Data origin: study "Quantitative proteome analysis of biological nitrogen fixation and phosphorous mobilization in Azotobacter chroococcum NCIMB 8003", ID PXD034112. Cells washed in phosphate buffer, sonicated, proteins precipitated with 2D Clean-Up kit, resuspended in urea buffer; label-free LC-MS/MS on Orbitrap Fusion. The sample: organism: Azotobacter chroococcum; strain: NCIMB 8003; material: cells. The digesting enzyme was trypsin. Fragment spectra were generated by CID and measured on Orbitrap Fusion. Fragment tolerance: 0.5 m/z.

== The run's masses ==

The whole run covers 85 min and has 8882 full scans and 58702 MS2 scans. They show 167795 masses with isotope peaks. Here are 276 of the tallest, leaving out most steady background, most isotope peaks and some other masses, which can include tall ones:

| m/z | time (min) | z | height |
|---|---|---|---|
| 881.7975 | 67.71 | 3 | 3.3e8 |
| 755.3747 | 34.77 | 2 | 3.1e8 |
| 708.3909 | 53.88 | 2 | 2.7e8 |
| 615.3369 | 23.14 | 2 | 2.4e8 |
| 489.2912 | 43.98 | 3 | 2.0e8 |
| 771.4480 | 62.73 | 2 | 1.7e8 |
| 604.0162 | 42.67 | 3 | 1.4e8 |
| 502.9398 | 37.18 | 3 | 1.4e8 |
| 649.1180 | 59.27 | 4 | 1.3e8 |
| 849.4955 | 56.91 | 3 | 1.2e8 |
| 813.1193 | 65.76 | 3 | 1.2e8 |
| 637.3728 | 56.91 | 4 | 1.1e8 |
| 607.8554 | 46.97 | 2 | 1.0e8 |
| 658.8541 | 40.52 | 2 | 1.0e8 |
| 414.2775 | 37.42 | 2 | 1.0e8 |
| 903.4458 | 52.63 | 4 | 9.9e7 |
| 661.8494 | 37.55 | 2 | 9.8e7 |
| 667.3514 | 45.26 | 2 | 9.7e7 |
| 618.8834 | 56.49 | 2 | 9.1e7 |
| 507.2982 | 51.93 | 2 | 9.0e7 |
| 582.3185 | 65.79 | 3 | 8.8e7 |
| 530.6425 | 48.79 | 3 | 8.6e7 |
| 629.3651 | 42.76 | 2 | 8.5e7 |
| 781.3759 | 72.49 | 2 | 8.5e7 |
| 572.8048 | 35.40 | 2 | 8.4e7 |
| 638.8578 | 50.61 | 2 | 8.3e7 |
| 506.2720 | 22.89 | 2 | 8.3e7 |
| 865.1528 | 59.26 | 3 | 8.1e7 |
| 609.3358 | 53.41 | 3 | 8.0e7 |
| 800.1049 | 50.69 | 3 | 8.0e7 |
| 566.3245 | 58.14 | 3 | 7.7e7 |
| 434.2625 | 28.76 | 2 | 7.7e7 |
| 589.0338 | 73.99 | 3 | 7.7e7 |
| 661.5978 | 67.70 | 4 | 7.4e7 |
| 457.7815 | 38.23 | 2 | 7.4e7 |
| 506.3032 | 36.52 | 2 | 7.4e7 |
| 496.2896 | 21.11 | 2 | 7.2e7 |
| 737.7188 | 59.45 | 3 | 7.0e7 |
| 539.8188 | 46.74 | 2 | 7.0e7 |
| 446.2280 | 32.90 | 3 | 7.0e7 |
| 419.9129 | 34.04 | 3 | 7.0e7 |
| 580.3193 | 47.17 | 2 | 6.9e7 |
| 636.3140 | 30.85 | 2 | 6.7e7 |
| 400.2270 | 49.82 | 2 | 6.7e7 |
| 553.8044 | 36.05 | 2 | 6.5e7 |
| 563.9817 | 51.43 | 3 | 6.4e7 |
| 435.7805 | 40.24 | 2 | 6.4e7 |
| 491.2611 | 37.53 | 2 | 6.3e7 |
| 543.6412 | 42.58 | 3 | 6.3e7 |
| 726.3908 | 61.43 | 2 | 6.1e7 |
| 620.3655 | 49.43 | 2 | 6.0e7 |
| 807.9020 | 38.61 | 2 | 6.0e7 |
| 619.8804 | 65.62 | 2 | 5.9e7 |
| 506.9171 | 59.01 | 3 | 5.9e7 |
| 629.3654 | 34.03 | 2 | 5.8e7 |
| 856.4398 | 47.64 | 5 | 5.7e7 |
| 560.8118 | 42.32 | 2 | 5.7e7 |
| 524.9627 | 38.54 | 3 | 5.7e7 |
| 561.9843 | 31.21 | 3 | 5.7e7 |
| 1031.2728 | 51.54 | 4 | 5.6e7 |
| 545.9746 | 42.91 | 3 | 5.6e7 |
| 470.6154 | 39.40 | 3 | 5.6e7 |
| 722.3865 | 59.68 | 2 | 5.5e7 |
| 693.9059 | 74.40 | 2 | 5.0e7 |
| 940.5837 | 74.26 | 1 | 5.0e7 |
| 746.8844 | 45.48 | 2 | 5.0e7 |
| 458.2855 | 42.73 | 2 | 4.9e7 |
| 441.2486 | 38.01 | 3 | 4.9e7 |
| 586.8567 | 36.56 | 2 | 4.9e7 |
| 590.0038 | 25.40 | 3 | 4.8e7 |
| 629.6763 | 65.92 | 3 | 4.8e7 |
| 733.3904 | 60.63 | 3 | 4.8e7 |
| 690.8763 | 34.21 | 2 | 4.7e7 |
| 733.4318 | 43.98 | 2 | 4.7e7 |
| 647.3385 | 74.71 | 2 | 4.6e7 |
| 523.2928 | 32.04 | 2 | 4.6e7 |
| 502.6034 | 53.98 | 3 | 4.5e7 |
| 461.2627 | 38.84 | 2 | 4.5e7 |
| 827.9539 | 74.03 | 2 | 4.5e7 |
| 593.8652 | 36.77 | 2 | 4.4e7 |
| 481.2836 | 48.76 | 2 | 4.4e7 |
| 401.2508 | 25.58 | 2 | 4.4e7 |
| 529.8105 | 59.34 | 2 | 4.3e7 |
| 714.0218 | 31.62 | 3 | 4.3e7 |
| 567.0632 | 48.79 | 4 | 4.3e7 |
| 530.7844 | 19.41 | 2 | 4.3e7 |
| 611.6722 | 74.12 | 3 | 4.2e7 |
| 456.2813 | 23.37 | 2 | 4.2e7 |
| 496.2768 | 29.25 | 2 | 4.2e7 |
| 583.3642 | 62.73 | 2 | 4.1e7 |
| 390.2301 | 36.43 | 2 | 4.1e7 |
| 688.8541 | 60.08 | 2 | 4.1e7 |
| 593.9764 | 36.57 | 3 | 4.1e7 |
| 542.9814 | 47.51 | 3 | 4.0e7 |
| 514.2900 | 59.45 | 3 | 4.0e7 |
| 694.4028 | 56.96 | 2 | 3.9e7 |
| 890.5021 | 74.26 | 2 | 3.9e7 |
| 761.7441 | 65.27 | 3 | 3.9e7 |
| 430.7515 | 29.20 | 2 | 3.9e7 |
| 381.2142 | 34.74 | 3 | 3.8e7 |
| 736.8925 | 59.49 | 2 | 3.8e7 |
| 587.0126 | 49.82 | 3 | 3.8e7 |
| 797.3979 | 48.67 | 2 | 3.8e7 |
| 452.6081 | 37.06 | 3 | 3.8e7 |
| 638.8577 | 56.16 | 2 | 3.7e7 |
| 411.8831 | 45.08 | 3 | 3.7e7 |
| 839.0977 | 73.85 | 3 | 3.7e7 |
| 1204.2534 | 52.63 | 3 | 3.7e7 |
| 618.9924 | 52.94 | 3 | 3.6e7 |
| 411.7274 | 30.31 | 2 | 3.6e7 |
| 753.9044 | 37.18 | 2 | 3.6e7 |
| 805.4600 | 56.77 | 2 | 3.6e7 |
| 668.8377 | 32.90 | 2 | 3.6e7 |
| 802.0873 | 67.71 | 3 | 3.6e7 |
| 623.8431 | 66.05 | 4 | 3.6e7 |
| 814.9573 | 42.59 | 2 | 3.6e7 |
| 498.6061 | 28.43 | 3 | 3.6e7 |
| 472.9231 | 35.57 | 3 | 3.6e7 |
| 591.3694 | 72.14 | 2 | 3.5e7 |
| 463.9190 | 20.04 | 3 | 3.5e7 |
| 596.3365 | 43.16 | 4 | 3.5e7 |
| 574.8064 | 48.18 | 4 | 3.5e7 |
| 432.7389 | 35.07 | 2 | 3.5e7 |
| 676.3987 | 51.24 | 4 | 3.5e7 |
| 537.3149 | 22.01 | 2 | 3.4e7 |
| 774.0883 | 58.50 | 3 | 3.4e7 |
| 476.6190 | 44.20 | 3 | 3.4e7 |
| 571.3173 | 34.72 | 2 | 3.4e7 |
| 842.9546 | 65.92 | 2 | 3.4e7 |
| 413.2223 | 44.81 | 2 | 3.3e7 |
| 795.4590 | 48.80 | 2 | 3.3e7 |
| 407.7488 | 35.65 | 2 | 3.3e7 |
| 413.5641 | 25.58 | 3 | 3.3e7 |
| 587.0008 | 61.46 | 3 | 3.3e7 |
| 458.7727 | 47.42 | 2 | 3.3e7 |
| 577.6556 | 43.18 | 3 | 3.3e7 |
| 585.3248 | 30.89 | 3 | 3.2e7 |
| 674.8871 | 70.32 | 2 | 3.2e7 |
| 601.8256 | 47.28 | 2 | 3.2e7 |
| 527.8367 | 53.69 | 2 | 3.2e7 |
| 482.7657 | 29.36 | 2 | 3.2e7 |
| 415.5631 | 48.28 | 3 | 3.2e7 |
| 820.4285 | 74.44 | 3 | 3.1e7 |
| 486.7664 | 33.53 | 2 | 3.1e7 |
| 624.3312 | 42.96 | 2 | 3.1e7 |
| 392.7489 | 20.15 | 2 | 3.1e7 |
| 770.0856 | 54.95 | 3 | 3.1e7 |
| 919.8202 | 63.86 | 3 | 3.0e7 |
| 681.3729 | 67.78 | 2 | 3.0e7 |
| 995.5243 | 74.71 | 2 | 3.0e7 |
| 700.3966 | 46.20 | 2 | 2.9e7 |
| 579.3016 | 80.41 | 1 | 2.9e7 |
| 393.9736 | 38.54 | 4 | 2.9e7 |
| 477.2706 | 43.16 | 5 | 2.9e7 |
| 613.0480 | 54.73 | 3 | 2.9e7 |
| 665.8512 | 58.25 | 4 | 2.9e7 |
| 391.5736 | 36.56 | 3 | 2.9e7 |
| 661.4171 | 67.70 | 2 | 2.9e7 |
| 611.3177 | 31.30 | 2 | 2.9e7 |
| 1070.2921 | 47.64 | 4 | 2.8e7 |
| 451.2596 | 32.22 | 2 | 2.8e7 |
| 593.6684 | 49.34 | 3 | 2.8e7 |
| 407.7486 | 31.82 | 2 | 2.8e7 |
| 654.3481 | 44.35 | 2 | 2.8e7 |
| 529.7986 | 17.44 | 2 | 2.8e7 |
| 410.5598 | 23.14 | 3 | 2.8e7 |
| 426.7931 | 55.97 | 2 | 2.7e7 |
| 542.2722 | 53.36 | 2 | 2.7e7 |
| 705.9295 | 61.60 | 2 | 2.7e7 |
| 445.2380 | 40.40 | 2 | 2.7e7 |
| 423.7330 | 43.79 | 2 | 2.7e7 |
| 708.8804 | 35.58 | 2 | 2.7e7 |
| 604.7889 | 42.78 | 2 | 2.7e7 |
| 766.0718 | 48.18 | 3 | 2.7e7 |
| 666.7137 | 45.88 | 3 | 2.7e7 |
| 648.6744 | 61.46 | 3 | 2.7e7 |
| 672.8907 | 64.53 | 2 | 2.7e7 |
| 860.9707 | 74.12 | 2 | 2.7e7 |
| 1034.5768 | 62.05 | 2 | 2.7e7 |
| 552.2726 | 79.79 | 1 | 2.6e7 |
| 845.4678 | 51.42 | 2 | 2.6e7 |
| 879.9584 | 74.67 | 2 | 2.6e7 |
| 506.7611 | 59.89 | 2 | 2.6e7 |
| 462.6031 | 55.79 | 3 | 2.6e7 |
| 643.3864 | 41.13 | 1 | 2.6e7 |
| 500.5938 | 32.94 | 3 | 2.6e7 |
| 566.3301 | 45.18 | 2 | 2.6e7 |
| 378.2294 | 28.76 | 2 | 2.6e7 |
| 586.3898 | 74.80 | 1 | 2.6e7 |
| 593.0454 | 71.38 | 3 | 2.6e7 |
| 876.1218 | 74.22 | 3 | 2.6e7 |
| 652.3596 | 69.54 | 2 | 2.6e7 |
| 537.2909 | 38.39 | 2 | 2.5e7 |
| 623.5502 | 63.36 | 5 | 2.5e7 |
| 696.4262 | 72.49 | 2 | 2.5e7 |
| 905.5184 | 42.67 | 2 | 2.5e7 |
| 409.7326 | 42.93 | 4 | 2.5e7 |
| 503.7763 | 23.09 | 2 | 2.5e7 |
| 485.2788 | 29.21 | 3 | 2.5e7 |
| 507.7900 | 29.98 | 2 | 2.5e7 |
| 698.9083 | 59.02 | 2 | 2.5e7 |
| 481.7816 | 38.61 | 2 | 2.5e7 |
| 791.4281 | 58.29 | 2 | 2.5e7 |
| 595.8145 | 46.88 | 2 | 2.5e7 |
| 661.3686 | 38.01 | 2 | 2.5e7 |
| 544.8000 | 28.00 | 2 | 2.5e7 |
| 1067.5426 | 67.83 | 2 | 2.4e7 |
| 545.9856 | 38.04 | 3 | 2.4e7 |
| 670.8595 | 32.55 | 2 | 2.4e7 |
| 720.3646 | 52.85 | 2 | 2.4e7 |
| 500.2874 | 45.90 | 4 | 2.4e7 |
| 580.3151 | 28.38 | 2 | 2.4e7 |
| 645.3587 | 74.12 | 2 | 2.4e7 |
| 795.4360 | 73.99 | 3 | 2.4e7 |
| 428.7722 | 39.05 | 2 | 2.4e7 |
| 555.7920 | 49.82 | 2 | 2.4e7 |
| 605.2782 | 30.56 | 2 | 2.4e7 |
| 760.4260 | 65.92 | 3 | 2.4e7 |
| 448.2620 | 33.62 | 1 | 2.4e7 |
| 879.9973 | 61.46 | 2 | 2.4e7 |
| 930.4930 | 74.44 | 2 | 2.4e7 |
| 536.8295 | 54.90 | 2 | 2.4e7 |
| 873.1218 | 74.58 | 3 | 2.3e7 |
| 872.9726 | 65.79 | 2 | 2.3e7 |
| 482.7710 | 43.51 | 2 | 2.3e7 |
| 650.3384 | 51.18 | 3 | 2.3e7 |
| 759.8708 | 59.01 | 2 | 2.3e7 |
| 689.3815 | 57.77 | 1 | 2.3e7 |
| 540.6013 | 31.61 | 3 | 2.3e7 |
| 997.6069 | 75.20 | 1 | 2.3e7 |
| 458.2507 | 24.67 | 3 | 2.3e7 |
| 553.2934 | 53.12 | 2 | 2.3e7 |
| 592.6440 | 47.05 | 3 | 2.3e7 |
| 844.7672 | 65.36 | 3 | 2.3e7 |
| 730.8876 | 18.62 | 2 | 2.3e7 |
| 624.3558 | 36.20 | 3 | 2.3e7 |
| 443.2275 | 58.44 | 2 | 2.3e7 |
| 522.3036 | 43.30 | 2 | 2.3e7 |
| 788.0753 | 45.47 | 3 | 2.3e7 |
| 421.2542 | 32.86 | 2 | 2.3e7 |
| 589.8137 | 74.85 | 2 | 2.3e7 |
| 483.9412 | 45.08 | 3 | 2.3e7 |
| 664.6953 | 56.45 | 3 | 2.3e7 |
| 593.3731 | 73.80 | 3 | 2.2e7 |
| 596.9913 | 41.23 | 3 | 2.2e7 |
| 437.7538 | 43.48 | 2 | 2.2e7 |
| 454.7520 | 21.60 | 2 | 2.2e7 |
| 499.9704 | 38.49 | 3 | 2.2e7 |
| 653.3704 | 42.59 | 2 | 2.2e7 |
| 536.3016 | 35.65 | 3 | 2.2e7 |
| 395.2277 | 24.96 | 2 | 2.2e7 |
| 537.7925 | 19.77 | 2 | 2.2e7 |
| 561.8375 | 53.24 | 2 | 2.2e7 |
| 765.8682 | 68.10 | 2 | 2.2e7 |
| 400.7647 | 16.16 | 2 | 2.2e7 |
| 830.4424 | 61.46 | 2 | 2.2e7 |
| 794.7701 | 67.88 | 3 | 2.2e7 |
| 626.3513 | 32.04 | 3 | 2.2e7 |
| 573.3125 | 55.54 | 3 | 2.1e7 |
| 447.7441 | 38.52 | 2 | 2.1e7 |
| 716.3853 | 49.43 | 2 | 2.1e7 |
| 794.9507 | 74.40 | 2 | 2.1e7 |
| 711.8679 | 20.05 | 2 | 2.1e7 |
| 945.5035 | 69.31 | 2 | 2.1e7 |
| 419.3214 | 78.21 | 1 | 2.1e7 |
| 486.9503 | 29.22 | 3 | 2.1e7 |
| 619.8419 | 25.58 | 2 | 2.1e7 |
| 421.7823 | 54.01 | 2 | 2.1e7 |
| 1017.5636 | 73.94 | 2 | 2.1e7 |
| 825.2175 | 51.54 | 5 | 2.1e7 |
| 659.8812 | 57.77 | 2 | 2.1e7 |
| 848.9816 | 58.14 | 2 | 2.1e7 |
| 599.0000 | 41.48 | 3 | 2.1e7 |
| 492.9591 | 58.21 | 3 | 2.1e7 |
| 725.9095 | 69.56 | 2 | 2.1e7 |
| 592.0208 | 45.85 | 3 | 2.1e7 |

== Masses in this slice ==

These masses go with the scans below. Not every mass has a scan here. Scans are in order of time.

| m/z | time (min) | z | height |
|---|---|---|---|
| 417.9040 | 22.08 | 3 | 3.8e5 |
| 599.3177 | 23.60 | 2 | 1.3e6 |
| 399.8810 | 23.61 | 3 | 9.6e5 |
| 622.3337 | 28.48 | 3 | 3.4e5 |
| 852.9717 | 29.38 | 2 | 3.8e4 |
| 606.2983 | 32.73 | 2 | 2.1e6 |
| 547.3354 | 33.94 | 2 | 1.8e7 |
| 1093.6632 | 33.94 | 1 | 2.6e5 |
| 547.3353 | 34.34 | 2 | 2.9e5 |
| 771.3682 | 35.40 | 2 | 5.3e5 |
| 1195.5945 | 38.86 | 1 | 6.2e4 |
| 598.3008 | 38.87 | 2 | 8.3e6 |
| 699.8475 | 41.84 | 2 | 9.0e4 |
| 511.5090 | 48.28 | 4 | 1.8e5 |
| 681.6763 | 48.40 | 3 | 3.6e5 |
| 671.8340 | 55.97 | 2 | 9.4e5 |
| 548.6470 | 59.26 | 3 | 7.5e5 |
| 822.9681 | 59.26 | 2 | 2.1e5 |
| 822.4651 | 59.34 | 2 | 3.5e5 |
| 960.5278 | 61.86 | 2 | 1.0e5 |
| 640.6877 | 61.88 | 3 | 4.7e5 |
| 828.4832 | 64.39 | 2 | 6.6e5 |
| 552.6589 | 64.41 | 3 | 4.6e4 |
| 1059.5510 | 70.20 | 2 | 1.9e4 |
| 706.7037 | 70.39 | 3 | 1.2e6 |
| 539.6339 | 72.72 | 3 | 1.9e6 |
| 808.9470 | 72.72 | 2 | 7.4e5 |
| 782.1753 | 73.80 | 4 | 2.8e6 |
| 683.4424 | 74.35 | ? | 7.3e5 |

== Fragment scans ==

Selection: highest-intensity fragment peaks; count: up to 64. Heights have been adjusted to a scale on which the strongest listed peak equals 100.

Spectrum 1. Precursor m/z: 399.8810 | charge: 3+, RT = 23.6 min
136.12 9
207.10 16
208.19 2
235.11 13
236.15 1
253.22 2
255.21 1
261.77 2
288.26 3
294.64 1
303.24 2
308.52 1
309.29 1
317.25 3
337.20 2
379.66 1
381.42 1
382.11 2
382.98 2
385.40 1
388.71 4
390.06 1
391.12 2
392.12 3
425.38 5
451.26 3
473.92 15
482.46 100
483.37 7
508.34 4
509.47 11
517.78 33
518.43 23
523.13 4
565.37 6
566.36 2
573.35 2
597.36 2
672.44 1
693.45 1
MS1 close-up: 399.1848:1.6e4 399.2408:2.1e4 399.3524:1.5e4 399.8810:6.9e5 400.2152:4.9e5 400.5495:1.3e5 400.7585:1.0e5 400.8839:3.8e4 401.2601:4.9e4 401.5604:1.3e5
Suggested sequence: YANRQGGYLR (firm, 99%)
Ion assignments: Imm-Y (136.12) | a2 (207.10) | b2 (235.11) | y2 (288.26) | b5^2 (317.25) | y7^2 (425.38) | y3 (451.26) | y8-NH3^2 (473.92) | y8^2 (482.46) | y4 (508.34) | y9-NH3^2 (509.47) | y9^2 (517.78) | y5 (565.37) | y5+i (566.36) | y6 (693.45)

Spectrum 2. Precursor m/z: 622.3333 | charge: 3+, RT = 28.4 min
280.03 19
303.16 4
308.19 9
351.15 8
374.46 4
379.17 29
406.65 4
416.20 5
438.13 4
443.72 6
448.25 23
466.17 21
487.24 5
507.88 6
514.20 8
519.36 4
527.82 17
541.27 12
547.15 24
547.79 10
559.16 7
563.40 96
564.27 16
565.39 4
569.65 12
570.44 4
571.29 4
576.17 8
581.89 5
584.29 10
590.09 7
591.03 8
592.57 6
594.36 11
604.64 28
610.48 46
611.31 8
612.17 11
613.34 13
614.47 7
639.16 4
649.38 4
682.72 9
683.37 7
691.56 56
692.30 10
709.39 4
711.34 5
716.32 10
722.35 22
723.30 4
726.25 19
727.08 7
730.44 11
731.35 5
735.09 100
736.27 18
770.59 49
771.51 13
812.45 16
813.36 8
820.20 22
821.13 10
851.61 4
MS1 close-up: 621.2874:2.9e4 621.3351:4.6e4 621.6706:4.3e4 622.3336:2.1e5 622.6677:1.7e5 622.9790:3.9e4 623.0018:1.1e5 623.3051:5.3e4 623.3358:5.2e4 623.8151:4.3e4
Suggested sequence: EPVASQQPAARDQALQR (firm, 99%)
Ion assignments: y2 (303.16) | b3-H2O or y5^2 (308.19) | b4-H2O (379.17) | y3 (416.20) | b5-H2O (466.17) | y4 (487.24) | y15^3 (547.15) | y10^2 (563.40) | b6-H2O (594.36) | b6 (612.17) | y12^2 (691.56) | b7-H2O (722.35) | y6 (730.44) | y6+i (731.35) | y13^2 (735.09) | y14^2 (770.59) | y15^2 (820.20)

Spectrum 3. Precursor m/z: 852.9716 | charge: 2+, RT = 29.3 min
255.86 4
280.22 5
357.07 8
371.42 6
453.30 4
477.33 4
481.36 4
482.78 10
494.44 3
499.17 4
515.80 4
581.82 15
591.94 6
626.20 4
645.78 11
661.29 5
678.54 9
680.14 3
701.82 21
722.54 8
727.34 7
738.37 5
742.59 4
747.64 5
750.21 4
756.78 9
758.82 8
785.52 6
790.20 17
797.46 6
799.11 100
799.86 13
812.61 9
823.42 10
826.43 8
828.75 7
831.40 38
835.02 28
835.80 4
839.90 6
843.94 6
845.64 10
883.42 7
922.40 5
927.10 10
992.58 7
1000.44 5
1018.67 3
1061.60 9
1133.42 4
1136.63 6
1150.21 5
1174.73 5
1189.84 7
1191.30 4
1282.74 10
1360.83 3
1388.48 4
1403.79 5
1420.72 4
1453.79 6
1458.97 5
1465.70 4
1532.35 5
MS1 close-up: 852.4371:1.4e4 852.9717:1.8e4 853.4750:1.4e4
Suggested sequence: no reliable match

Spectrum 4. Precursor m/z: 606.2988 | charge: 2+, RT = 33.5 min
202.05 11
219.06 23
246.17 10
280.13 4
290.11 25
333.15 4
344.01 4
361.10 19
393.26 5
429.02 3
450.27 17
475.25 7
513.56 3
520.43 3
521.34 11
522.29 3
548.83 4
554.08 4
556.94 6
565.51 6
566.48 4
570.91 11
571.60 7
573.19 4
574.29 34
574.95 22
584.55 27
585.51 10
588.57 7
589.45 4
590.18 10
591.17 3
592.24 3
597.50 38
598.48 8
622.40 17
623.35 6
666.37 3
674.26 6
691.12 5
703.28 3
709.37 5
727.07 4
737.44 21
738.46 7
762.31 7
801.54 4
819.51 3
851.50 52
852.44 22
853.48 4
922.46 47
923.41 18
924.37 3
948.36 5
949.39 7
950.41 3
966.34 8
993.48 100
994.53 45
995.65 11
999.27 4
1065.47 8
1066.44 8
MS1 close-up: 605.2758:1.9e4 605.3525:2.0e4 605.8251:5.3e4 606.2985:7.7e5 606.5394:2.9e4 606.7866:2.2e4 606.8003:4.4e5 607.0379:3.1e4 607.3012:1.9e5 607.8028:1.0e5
Suggested sequence: AM(+15.99)AANDTAGFVK (firm, 99%)
Ion assignments: b2-NH3 (202.05) | b2 (219.06) | y2 (246.17) | b3 (290.11) | a4 (333.15) | b4 (361.10) | y3 (393.26) | y4 (450.27) | b5 (475.25) | y5 (521.34) | y5+i (522.29) | y11^2 (570.91) | b6-NH3 (573.19) | b6 (590.18) | b6+i (591.17) | p-H2O^2 (597.50) | y6 (622.40) | y6+i (623.35) | b7-NH3 (674.26) | b7 (691.12) | y7 (737.44) | y7+i (738.46) | b8 (762.31) | y8 (851.50) | y8+i (852.44) | y9 (922.46) | y9+i (923.41) | b10-H2O (948.36) | b10-NH3 (949.39) | b10-NH3+i (950.41) | b10 (966.34) | y10 (993.48) | y10+i (994.53) | b11 (1065.47)

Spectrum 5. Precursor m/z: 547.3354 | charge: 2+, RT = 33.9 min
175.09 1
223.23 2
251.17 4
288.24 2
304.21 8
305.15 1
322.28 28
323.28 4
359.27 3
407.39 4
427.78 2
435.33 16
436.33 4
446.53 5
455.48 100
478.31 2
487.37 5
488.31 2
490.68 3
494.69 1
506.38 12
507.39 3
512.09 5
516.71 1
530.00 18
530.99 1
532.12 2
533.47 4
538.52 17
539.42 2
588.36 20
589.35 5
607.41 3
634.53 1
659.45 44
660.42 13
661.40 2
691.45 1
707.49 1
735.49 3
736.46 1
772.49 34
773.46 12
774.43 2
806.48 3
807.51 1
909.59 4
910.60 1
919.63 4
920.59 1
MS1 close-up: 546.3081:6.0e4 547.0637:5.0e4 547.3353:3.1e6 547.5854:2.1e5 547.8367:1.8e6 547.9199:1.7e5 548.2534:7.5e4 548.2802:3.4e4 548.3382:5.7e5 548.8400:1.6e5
Suggested sequence: ALHLATQAIR (firm, 99%)
Ion assignments: y2 (288.24) | b3-H2O (304.21) | b3 (322.28) | y3 (359.27) | a4 (407.39) | b4 (435.33) | b4+i (436.33) | y8^2 (455.48) | a5 (478.31) | y4 (487.37) | b5 (506.38) | b5+i (507.39) | y9^2 (512.09) | p-H2O^2 (538.52) | y5 (588.36) | b6 (607.41) | y6 (659.45) | y6+i (660.42) | b7 (735.49) | b7+i (736.46) | y7 (772.49) | y7+i (773.46) | b8 (806.48) | b8+i (807.51) | y8 (909.59) | y8+i (910.60) | b9 (919.63) | b9+i (920.59)

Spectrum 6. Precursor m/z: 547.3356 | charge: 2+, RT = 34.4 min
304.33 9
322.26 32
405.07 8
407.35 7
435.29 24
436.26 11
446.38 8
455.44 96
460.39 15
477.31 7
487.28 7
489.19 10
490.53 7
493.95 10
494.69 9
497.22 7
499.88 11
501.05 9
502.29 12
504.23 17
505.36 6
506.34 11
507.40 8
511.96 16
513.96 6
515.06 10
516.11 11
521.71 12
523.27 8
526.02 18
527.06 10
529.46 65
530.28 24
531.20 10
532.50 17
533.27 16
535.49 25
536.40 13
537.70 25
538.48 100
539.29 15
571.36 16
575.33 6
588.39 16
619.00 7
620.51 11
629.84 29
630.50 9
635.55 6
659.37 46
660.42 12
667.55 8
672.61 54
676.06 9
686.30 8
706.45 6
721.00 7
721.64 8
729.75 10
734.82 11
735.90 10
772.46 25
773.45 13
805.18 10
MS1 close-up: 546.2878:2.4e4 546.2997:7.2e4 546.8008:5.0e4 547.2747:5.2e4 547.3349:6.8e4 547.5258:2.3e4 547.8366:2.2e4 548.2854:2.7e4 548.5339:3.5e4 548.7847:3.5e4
Same precursor as scan 5. Recurring here: that scan's b4, b5, y4, y5, y6, y7, y8^2 and y9^2.
Suggested sequence: ALHLATQAIR (firm, 99%)
Ion assignments: b3 (322.26) | a4 (407.35) | b4 (435.29) | y8^2 (455.44) | y4 (487.28) | b5 (506.34) | y9^2 (511.96) | p-H2O^2 (538.48) | y5-NH3 (571.36) | y5 (588.39) | y6 (659.37) | y6+i (660.42) | y7 (772.46) | y7+i (773.45)

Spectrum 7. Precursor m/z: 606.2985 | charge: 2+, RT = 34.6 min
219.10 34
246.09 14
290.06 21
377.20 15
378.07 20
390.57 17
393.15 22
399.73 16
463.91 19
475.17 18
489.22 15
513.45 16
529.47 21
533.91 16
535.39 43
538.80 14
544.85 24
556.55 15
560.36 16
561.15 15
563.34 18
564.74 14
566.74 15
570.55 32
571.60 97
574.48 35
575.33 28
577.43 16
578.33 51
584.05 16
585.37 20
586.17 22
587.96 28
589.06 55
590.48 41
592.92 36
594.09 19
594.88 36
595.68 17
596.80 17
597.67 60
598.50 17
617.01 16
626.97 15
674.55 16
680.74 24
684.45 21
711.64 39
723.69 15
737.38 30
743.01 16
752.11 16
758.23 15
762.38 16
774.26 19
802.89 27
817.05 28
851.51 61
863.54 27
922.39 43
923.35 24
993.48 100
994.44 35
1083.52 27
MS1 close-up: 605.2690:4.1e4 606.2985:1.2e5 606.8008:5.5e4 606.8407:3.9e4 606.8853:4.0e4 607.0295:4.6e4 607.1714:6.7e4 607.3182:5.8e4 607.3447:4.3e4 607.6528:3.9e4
The same precursor as scan 4. Shared peaks include that scan's b5, b8, y2, y3, y7, y8, y9 and y10.
Suggested sequence: AM(+15.99)AANDTAGFVK (firm, 99%)
Ion assignments: b2 (219.10) | y2 (246.09) | b3 (290.06) | y3 (393.15) | b5 (475.17) | p-H2O^2 (597.67) | y7 (737.38) | b8 (762.38) | y8 (851.51) | y9 (922.39) | y9+i (923.35) | y10 (993.48) | y10+i (994.44)

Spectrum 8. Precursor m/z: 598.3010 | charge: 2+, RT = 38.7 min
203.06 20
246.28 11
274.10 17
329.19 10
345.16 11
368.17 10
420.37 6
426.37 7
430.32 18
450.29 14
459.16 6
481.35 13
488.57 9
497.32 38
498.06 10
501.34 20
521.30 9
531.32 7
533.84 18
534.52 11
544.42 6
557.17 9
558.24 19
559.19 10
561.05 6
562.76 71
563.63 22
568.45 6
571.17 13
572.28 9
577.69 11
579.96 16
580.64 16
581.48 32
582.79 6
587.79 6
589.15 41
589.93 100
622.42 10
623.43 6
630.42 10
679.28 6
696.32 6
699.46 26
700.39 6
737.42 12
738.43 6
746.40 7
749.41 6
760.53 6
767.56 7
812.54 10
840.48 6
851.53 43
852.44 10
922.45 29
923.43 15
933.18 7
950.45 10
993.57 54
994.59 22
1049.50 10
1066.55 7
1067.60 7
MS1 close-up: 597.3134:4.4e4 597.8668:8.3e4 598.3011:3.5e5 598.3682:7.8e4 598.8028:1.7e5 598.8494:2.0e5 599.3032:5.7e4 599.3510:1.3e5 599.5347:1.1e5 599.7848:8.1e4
Compared with scan 7, this peptide measures about 15.99 Da lighter. The peaks in common include scan 7's y2, y7, y8, y9 and y10. Moved by the same mass: that scan's b2 to 203.06, b3 to 274.10, b5 to 459.16, b8 to 746.40.
Suggested sequence: AMAANDTAGFVK (firm, 99%)
Ion assignments: b2 (203.06) | y2 (246.28) | b3 (274.10) | b4 (345.16) | y8^2 (426.37) | y4 (450.29) | b5 (459.16) | y10^2 (497.32) | y5 (521.30) | b6-NH3 (557.17) | y11^2 (562.76) | p-H2O^2 (589.15) | y6 (622.42) | y7 (737.42) | y7+i (738.43) | b8 (746.40) | y8 (851.53) | y8+i (852.44) | y9 (922.45) | y9+i (923.43) | b10 (950.45) | y10 (993.57) | y10+i (994.59) | b11 (1049.50)

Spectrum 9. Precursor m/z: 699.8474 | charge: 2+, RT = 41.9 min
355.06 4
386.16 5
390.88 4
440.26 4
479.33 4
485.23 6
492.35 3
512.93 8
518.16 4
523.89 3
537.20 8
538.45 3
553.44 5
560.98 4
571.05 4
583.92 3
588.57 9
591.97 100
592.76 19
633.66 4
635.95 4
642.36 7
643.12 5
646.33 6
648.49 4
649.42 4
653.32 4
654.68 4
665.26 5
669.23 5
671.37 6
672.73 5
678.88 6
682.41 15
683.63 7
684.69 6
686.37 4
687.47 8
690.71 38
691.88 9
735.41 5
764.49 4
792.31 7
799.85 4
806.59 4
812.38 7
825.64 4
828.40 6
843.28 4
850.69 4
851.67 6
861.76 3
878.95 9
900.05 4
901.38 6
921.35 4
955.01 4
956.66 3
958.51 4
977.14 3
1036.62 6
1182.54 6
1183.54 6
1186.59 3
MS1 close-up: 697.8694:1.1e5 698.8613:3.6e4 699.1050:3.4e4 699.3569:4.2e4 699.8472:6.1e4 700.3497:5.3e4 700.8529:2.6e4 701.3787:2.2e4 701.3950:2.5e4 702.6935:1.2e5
Suggested sequence: SEPEQYKGFWK (fair, 70%)
Ion assignments: y4 (537.20) | b5 (571.05) | y9^2 (591.97) | y5 (665.26) | p-H2O^2 (690.71) | y6 (828.40) | b8-H2O (901.38) | y9 (1182.54)

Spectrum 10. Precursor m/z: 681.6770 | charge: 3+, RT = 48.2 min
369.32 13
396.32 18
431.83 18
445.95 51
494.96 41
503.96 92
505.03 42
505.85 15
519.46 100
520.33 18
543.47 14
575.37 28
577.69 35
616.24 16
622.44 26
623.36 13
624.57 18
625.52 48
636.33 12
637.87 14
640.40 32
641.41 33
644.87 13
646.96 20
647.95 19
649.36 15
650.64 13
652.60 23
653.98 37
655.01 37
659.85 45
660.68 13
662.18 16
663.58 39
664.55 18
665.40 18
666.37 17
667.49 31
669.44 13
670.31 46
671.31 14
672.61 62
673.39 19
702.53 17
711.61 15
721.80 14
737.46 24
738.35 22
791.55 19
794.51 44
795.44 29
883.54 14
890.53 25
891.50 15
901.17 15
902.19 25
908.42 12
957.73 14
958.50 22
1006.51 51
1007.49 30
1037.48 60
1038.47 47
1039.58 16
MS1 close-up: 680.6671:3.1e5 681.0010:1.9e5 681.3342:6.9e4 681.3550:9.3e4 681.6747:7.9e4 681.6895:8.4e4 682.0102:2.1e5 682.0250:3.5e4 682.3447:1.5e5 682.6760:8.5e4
Suggested sequence: C(+57.02)DAHLGHVFPDGPPPTGLR (firm, 99%)
Ion assignments: y7^2 (369.32) | b7^2 (396.32) | b8^2 (445.95) | y10^2 (503.96) | b9^2 (519.46) | y5 (543.47) | y11^2 (577.69) | b11^2 (625.52) | y6 (640.40) | b12^2 (653.98) | b13^2 (702.53) | y7 (737.46) | y8 (794.51) | y8+i (795.44) | y10 (1006.51) | y10+i (1007.49) | b9 (1037.48) | b9+i (1038.47)

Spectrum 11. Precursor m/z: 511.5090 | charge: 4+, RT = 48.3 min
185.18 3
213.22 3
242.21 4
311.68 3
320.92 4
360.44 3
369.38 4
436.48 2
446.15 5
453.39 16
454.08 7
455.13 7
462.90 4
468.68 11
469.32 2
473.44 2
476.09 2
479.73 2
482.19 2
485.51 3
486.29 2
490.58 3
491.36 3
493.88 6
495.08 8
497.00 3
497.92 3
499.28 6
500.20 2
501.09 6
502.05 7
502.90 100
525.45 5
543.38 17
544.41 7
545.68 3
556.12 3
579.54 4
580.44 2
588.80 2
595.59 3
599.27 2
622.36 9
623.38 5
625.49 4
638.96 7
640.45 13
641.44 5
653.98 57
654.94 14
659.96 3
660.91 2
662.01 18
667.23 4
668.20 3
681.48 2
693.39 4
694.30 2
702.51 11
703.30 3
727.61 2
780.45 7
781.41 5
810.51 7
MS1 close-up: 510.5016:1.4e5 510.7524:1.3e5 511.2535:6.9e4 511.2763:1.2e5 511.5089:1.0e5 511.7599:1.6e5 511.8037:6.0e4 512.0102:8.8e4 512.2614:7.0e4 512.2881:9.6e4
The same neutral mass as scan 10, in a different charge state and at about the same time. Shared peaks include that scan's b12^2, b13^2, y5 and y6.
Suggested sequence: C(+57.02)DAHLGHVFPDGPPPTGLR (firm, 99%)
Ion assignments: b13^3 (468.68) | y5 (543.38) | y5+i (544.41) | y6-H2O (622.36) | y6 (640.45) | y6+i (641.44) | b12^2 (653.98) | b13^2 (702.51)

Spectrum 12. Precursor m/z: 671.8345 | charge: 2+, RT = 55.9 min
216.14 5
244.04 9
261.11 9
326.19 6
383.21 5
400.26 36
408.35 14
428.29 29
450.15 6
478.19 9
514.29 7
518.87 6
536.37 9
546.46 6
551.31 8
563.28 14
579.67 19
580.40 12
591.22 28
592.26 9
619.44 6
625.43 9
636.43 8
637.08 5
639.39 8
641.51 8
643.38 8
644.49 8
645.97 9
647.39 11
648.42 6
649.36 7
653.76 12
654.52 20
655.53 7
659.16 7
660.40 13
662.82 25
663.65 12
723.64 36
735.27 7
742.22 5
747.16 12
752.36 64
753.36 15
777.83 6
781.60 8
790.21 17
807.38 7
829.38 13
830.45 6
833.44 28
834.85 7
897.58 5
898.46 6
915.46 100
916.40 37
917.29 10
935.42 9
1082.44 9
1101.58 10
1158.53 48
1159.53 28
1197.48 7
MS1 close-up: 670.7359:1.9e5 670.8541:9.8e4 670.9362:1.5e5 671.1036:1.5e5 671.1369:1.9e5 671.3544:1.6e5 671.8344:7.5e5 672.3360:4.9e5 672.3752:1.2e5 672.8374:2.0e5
Suggested sequence: ALGWYSEQFNK (firm, 99%)
Ion assignments: y2 (261.11) | a4 (400.26) | y3 (408.35) | b4 (428.29) | y4 (536.37) | y8^2 (551.31) | b5 (591.22) | b5+i (592.26) | y10^2 (636.43) | y5-H2O (647.39) | b6-H2O (660.40) | p-H2O^2 (662.82) | y6-NH3 (735.27) | y6 (752.36) | y6+i (753.36) | b7 (807.38) | y7-H2O (897.58) | y7-NH3 (898.46) | y7 (915.46) | y7+i (916.40) | b8 (935.42) | b9 (1082.44) | y8 (1101.58) | y9 (1158.53) | y9+i (1159.53)

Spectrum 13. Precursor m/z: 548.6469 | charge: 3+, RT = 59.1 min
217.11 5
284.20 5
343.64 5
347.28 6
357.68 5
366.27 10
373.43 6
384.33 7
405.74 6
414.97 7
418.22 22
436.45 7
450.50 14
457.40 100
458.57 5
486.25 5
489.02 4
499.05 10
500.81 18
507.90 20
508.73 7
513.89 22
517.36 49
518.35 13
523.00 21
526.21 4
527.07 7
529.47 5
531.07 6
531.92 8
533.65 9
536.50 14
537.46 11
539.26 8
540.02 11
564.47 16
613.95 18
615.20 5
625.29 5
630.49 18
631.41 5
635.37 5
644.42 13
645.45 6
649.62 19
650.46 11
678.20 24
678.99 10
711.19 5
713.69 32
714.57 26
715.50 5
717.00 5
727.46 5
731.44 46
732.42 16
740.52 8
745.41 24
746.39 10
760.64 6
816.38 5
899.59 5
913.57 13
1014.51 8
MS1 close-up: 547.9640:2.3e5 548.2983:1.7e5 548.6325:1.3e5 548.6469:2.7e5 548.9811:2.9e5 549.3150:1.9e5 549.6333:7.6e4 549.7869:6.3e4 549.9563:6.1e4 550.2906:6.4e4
Suggested sequence: KALAEMSPADIVATVK (firm, 99%)
Ion assignments: y3 (347.28) | b4-H2O or b7^2 (366.27) | b4 (384.33) | b8-H2O^2 (405.74) | b8^2 (414.97) | y4 (418.22) | b9^2 (450.50) | y9^2 (457.40) | y10^2 (500.81) | b10^2 (507.90) | y5 (517.36) | y5+i (518.35) | b11^2 (564.47) | b12^2 (613.95) | y6 (630.49) | y6+i (631.41) | b6 (644.42) | b6+i (645.45) | b13^2 (649.62) | y7-H2O (727.46) | b7 (731.44) | b7+i (732.42) | y7 (745.41) | y7+i (746.39) | b9 (899.59) | y9 (913.57) | b10 (1014.51)

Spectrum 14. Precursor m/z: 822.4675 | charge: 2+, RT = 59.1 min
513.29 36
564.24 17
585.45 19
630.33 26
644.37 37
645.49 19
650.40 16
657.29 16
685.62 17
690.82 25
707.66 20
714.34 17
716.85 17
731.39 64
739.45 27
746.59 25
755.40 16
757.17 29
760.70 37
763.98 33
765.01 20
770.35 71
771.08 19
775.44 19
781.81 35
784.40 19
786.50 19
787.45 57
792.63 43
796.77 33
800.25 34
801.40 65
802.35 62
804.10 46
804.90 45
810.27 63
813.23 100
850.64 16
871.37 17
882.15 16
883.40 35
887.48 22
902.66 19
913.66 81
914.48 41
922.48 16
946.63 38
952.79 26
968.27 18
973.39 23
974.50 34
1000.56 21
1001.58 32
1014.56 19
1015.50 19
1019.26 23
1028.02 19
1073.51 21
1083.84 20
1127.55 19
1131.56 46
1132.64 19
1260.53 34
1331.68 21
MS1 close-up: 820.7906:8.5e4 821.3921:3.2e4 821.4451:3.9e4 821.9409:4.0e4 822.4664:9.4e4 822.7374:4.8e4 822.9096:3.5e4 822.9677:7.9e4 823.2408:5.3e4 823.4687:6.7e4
The same neutral mass as scan 13, in a different charge state and at about the same time. The peaks in common include that scan's b6, b7, b10, y6 and y9.
Suggested sequence: KALAEMSPADIVATVK (good, 90%)
Ion assignments: b5 (513.29) | y6 (630.33) | b6 (644.37) | b6+i (645.49) | b7-NH3 (714.34) | b7 (731.39) | p-H2O^2 (813.23) | y9 (913.66) | y9+i (914.48) | y10 (1000.56) | b10 (1014.56) | b11 (1127.55) | y11 (1131.56) | y11+i (1132.64) | y12 (1260.53) | y13 (1331.68)

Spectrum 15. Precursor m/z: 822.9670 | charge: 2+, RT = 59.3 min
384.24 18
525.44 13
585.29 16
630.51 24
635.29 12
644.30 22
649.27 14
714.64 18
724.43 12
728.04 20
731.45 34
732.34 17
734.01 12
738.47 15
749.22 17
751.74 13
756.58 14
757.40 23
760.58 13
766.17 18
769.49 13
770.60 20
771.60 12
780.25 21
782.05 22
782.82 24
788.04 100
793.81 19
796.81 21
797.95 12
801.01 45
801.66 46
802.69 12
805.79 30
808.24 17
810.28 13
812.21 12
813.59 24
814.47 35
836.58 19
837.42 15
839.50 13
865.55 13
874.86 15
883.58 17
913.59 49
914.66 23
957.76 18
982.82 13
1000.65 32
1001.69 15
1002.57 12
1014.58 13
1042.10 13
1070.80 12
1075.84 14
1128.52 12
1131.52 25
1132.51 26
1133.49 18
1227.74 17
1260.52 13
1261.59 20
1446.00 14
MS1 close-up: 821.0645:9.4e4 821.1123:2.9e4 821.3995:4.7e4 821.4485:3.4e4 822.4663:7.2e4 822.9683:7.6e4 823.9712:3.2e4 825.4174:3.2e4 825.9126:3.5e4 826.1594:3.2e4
Suggested sequence: KALAEMSPADIVATVK via the M+1 peak (fair, 80%)
Ion assignments: b4 (384.24) | y6 (630.51) | b6 (644.30) | b7 (731.45) | b7+i (732.34) | p-H2O^2 (813.59) | y9 (913.59) | y9+i (914.66) | y10 (1000.65) | y10+i (1001.69) | b10 (1014.58) | y11 (1131.52)

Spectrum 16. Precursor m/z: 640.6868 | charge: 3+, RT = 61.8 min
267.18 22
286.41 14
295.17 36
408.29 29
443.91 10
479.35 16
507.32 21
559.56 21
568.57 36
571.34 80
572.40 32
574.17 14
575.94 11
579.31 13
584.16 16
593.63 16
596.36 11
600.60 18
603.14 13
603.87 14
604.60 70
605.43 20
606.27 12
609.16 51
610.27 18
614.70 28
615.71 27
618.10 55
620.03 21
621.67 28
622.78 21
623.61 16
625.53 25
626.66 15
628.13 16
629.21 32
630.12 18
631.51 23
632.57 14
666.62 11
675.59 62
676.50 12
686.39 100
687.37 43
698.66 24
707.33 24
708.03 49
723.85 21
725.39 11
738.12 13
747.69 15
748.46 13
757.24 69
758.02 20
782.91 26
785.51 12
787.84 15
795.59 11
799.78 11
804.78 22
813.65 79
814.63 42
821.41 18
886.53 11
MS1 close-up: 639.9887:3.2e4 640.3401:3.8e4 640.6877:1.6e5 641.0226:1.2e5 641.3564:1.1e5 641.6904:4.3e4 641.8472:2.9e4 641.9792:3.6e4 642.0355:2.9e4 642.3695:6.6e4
Suggested sequence: FFLVANKVDTVDPDIAR (firm, 99%)
Ion assignments: a2 (267.18) | b2 (295.17) | b3 (408.29) | y8^2 (443.91) | b4 (507.32) | b10^2 (568.57) | y5 (571.34) | y5+i (572.40) | b11^2 (618.10) | b12^2 (675.59) | y6 (686.39) | y6+i (687.37) | y13^2 (707.33) | b13^2 (723.85) | y14^2 (757.24) | y7 (785.51) | y15^2 (813.65) | y8 (886.53)

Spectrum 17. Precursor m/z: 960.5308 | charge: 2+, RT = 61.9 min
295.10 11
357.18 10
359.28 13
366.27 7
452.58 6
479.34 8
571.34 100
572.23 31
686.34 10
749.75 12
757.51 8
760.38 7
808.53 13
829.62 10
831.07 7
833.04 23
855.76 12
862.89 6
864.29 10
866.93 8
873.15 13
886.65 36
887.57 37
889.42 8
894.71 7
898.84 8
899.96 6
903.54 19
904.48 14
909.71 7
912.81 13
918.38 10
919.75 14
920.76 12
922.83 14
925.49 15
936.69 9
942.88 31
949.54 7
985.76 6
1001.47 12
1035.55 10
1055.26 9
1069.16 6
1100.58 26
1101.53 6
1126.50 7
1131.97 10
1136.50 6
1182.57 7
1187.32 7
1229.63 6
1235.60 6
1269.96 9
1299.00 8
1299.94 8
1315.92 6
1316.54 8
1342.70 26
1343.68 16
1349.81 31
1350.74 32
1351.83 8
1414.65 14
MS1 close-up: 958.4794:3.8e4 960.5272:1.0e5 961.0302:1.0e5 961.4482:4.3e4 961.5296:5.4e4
Same neutral mass as scan 16, at another charge and at about the same time. The peaks in common include that scan's b2, y5, y6 and y8.
Suggested sequence: FFLVANKVDTVDPDIAR (firm, 99%)
Ion assignments: b2 (295.10) | y3 (359.28) | a4 (479.34) | y5 (571.34) | y5+i (572.23) | y6 (686.34) | y8 (886.65) | y9 (1001.47) | y10 (1100.58) | y10+i (1101.53) | y12 (1342.70) | y12+i (1343.68) | b12 (1349.81) | b12+i (1350.74)

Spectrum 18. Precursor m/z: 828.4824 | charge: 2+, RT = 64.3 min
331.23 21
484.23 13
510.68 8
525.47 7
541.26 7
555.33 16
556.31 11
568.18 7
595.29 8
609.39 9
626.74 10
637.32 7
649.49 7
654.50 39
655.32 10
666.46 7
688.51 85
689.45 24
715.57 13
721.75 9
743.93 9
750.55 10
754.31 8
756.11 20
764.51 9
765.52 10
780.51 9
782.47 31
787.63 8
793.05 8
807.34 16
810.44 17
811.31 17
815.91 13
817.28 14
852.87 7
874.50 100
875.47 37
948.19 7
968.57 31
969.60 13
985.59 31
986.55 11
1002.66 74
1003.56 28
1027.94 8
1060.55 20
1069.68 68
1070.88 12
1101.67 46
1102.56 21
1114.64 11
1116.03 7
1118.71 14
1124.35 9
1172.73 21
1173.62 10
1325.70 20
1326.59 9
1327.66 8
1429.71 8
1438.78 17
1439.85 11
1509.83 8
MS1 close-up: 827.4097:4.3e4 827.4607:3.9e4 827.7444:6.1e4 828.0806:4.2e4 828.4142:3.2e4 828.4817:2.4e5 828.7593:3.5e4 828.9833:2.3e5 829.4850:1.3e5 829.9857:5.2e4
Suggested sequence: LIEQAVQGEPFIIAK (firm, 99%)
Ion assignments: y3 (331.23) | b4 (484.23) | b5 (555.33) | b6-NH3 (637.32) | b6 (654.50) | b6+i (655.32) | y6 (688.51) | y6+i (689.45) | y13^2 (715.57) | b7-H2O (764.51) | b7-NH3 (765.52) | b7 (782.47) | y8 (874.50) | y8+i (875.47) | b9 (968.57) | b9+i (969.60) | y9-NH3 (985.59) | y9-NH3+i (986.55) | y9 (1002.66) | y9+i (1003.56) | y10 (1101.67) | y10+i (1102.56) | y11 (1172.73) | y11+i (1173.62) | b12 (1325.70) | b12+i (1326.59) | y13 (1429.71) | b13 (1438.78) | b13+i (1439.85) | b14 (1509.83)

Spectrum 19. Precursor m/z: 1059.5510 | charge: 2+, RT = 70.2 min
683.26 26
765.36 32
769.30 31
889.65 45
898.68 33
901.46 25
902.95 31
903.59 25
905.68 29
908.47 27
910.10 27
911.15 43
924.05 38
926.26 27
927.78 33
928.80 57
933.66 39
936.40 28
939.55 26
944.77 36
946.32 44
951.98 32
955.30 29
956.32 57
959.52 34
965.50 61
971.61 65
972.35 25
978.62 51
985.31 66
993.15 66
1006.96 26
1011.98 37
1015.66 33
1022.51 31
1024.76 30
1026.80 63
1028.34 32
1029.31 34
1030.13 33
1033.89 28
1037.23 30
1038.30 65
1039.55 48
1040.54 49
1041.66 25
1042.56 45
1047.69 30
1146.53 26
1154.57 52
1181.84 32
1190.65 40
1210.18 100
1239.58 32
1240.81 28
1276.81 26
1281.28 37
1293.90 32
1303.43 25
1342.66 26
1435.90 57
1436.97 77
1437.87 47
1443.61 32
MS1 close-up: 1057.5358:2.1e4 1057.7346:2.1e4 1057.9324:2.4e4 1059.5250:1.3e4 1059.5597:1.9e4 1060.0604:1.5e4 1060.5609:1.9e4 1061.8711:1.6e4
Suggested sequence: C(+57.02)YGSTNPVNVVYATFKGLK (good, 90%)
Ion assignments: b6 (683.26) | b16^2 (901.46) | y8 (927.78) | y9 (1026.80) | y11 (1239.58) | y13 (1435.90)

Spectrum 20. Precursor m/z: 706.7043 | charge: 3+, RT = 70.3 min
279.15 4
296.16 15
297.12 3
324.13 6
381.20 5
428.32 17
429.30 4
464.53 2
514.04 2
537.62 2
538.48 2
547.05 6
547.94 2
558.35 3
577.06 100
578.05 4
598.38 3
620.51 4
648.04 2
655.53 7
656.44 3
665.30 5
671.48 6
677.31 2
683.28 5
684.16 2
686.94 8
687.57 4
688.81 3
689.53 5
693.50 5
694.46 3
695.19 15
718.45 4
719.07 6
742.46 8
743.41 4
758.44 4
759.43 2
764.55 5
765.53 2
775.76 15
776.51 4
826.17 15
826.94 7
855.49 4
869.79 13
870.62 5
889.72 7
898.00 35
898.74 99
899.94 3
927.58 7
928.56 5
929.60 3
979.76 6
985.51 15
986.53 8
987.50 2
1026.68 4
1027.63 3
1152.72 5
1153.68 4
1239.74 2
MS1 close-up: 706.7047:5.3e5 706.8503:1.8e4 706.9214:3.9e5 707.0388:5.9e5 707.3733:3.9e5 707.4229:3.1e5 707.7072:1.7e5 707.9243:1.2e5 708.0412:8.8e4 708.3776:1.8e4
The same neutral mass as scan 19, at another charge and at about the same time. Recurring here: that scan's b6, y8, y9 and y11.
Suggested sequence: C(+57.02)YGSTNPVNVVYATFKGLK (firm, 99%)
Ion assignments: a2 (296.16) | b2 (324.13) | b3 (381.20) | y4-NH3 (428.32) | y4-NH3+i (429.30) | y9^2 (514.04) | y11^2 (620.51) | b6-H2O (665.30) | b6 (683.28) | b6+i (684.16) | y6 (693.50) | y13^2 (718.45) | y7 (764.55) | y7+i (765.53) | y14^2 (775.76) | y15^2 (826.17) | y16^2 (869.79) | y17^2 (898.00) | y8 (927.58) | y8+i (928.56) | y18^2 (979.76) | y9 (1026.68) | y9+i (1027.63) | y11 (1239.74)

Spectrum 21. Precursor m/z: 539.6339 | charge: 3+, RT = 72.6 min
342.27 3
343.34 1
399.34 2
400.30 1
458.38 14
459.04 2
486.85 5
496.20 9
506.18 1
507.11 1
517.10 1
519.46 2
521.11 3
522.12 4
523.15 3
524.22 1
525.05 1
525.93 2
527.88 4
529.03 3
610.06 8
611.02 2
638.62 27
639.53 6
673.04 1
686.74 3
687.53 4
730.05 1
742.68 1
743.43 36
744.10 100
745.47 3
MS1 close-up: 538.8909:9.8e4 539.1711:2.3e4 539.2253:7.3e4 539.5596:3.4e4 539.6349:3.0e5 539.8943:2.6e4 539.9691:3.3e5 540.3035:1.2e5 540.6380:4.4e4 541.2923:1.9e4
Suggested sequence: KFDVSDAIRDAGPLL (good, 90%)
Ion assignments: y3 (342.27) | y4 (399.34) | b13^3 (458.38) | b14^3 (496.20) | y10^2 (521.11) | b11^2 (610.06) | b12^2 (638.62) | b14^2 (743.43)

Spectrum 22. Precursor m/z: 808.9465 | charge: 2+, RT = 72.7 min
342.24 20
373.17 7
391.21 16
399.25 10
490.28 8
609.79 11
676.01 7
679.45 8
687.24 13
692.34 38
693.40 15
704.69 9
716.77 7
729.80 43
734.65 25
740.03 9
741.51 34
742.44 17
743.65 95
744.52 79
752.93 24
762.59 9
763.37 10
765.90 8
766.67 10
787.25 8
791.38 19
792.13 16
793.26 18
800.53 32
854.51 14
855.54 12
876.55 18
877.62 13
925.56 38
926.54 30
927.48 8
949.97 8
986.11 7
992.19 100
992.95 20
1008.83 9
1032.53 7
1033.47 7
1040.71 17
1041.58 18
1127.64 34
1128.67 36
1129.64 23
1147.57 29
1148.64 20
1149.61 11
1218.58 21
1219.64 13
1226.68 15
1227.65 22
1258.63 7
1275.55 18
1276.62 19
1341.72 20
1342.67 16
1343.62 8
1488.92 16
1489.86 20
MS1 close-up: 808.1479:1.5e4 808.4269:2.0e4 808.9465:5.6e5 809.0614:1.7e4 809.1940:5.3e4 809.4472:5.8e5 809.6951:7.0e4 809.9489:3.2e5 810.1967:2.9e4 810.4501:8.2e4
The same neutral mass as scan 21, in a different charge state and at about the same time. Recurring here: scan 21's b11^2, b14^2, y3 and y4.
Suggested sequence: KFDVSDAIRDAGPLL (firm, 99%)
Ion assignments: y3 (342.24) | b3-H2O (373.17) | b3 (391.21) | y4 (399.25) | b4 (490.28) | b11^2 (609.79) | b6 (692.34) | b6+i (693.40) | y7 (741.51) | y7+i (742.44) | b14^2 (743.65) | b7 (763.37) | y8 (854.51) | b8 (876.55) | b8+i (877.62) | y9 (925.56) | b9 (1032.53) | y10 (1040.71) | y11 (1127.64) | b10 (1147.57) | b10+i (1148.64) | b11 (1218.58) | b11+i (1219.64) | y12 (1226.68) | b12-NH3 (1258.63) | b12 (1275.55) | y13 (1341.72) | y13+i (1342.67) | y14 (1488.92)

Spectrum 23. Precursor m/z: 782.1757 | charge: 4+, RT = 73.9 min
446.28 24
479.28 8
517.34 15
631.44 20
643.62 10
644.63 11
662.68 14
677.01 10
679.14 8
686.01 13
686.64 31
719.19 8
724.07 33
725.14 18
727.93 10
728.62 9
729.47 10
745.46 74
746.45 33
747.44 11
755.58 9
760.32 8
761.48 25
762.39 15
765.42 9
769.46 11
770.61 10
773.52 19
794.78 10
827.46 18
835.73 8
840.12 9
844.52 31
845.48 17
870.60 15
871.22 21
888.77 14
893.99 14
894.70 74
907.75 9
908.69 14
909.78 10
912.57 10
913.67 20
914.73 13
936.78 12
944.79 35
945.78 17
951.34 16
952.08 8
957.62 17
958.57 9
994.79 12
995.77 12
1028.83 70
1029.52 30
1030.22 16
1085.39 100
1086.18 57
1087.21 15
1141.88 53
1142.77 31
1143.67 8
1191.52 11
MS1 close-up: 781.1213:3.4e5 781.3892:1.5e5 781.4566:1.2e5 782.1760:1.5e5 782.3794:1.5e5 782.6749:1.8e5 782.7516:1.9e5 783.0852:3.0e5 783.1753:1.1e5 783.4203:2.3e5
Suggested sequence: DESVATTLEHIQQHLGQPAILVNNAGITR (good, 90%)
Ion assignments: y4 (446.28) | y5 (517.34) | y6 (631.44) | b20^3 (724.07) | y7 (745.46) | y7+i (746.45) | y8-NH3 (827.46) | y8 (844.52) | y8+i (845.48) | b17^2 (944.79) | y9 (957.62) | y9+i (958.57) | b19^2 (1028.83) | b20^2 (1085.39) | b21^2 (1141.88) | b22^2 (1191.52)

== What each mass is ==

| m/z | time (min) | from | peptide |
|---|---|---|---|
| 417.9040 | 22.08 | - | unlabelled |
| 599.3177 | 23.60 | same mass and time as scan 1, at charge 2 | YANRQGGYLR |
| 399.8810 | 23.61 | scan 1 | YANRQGGYLR |
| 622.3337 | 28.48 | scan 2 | EPVASQQPAARDQALQR |
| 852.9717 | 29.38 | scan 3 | unlabelled |
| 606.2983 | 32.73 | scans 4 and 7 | AM(+15.99)AANDTAGFVK |
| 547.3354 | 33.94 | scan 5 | ALHLATQAIR |
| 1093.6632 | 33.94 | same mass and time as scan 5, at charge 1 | ALHLATQAIR |
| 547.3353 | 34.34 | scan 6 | ALHLATQAIR |
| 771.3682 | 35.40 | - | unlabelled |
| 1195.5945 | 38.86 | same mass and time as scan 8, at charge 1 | AMAANDTAGFVK |
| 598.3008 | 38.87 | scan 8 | AMAANDTAGFVK |
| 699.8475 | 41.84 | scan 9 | SEPEQYKGFWK (uncertain) |
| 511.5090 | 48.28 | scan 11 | C(+57.02)DAHLGHVFPDGPPPTGLR |
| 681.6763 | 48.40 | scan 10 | C(+57.02)DAHLGHVFPDGPPPTGLR |
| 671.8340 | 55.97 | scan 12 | ALGWYSEQFNK |
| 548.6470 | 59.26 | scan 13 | KALAEMSPADIVATVK |
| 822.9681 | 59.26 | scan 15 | KALAEMSPADIVATVK via the M+1 peak (uncertain) |
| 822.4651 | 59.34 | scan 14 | KALAEMSPADIVATVK |
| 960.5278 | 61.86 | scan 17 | FFLVANKVDTVDPDIAR |
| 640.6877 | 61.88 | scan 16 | FFLVANKVDTVDPDIAR |
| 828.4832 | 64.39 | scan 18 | LIEQAVQGEPFIIAK |
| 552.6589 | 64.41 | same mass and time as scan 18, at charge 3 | LIEQAVQGEPFIIAK |
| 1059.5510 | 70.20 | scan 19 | C(+57.02)YGSTNPVNVVYATFKGLK |
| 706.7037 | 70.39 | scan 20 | C(+57.02)YGSTNPVNVVYATFKGLK |
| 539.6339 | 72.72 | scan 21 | KFDVSDAIRDAGPLL |
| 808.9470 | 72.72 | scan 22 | KFDVSDAIRDAGPLL |
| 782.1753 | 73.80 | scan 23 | DESVATTLEHIQQHLGQPAILVNNAGITR |
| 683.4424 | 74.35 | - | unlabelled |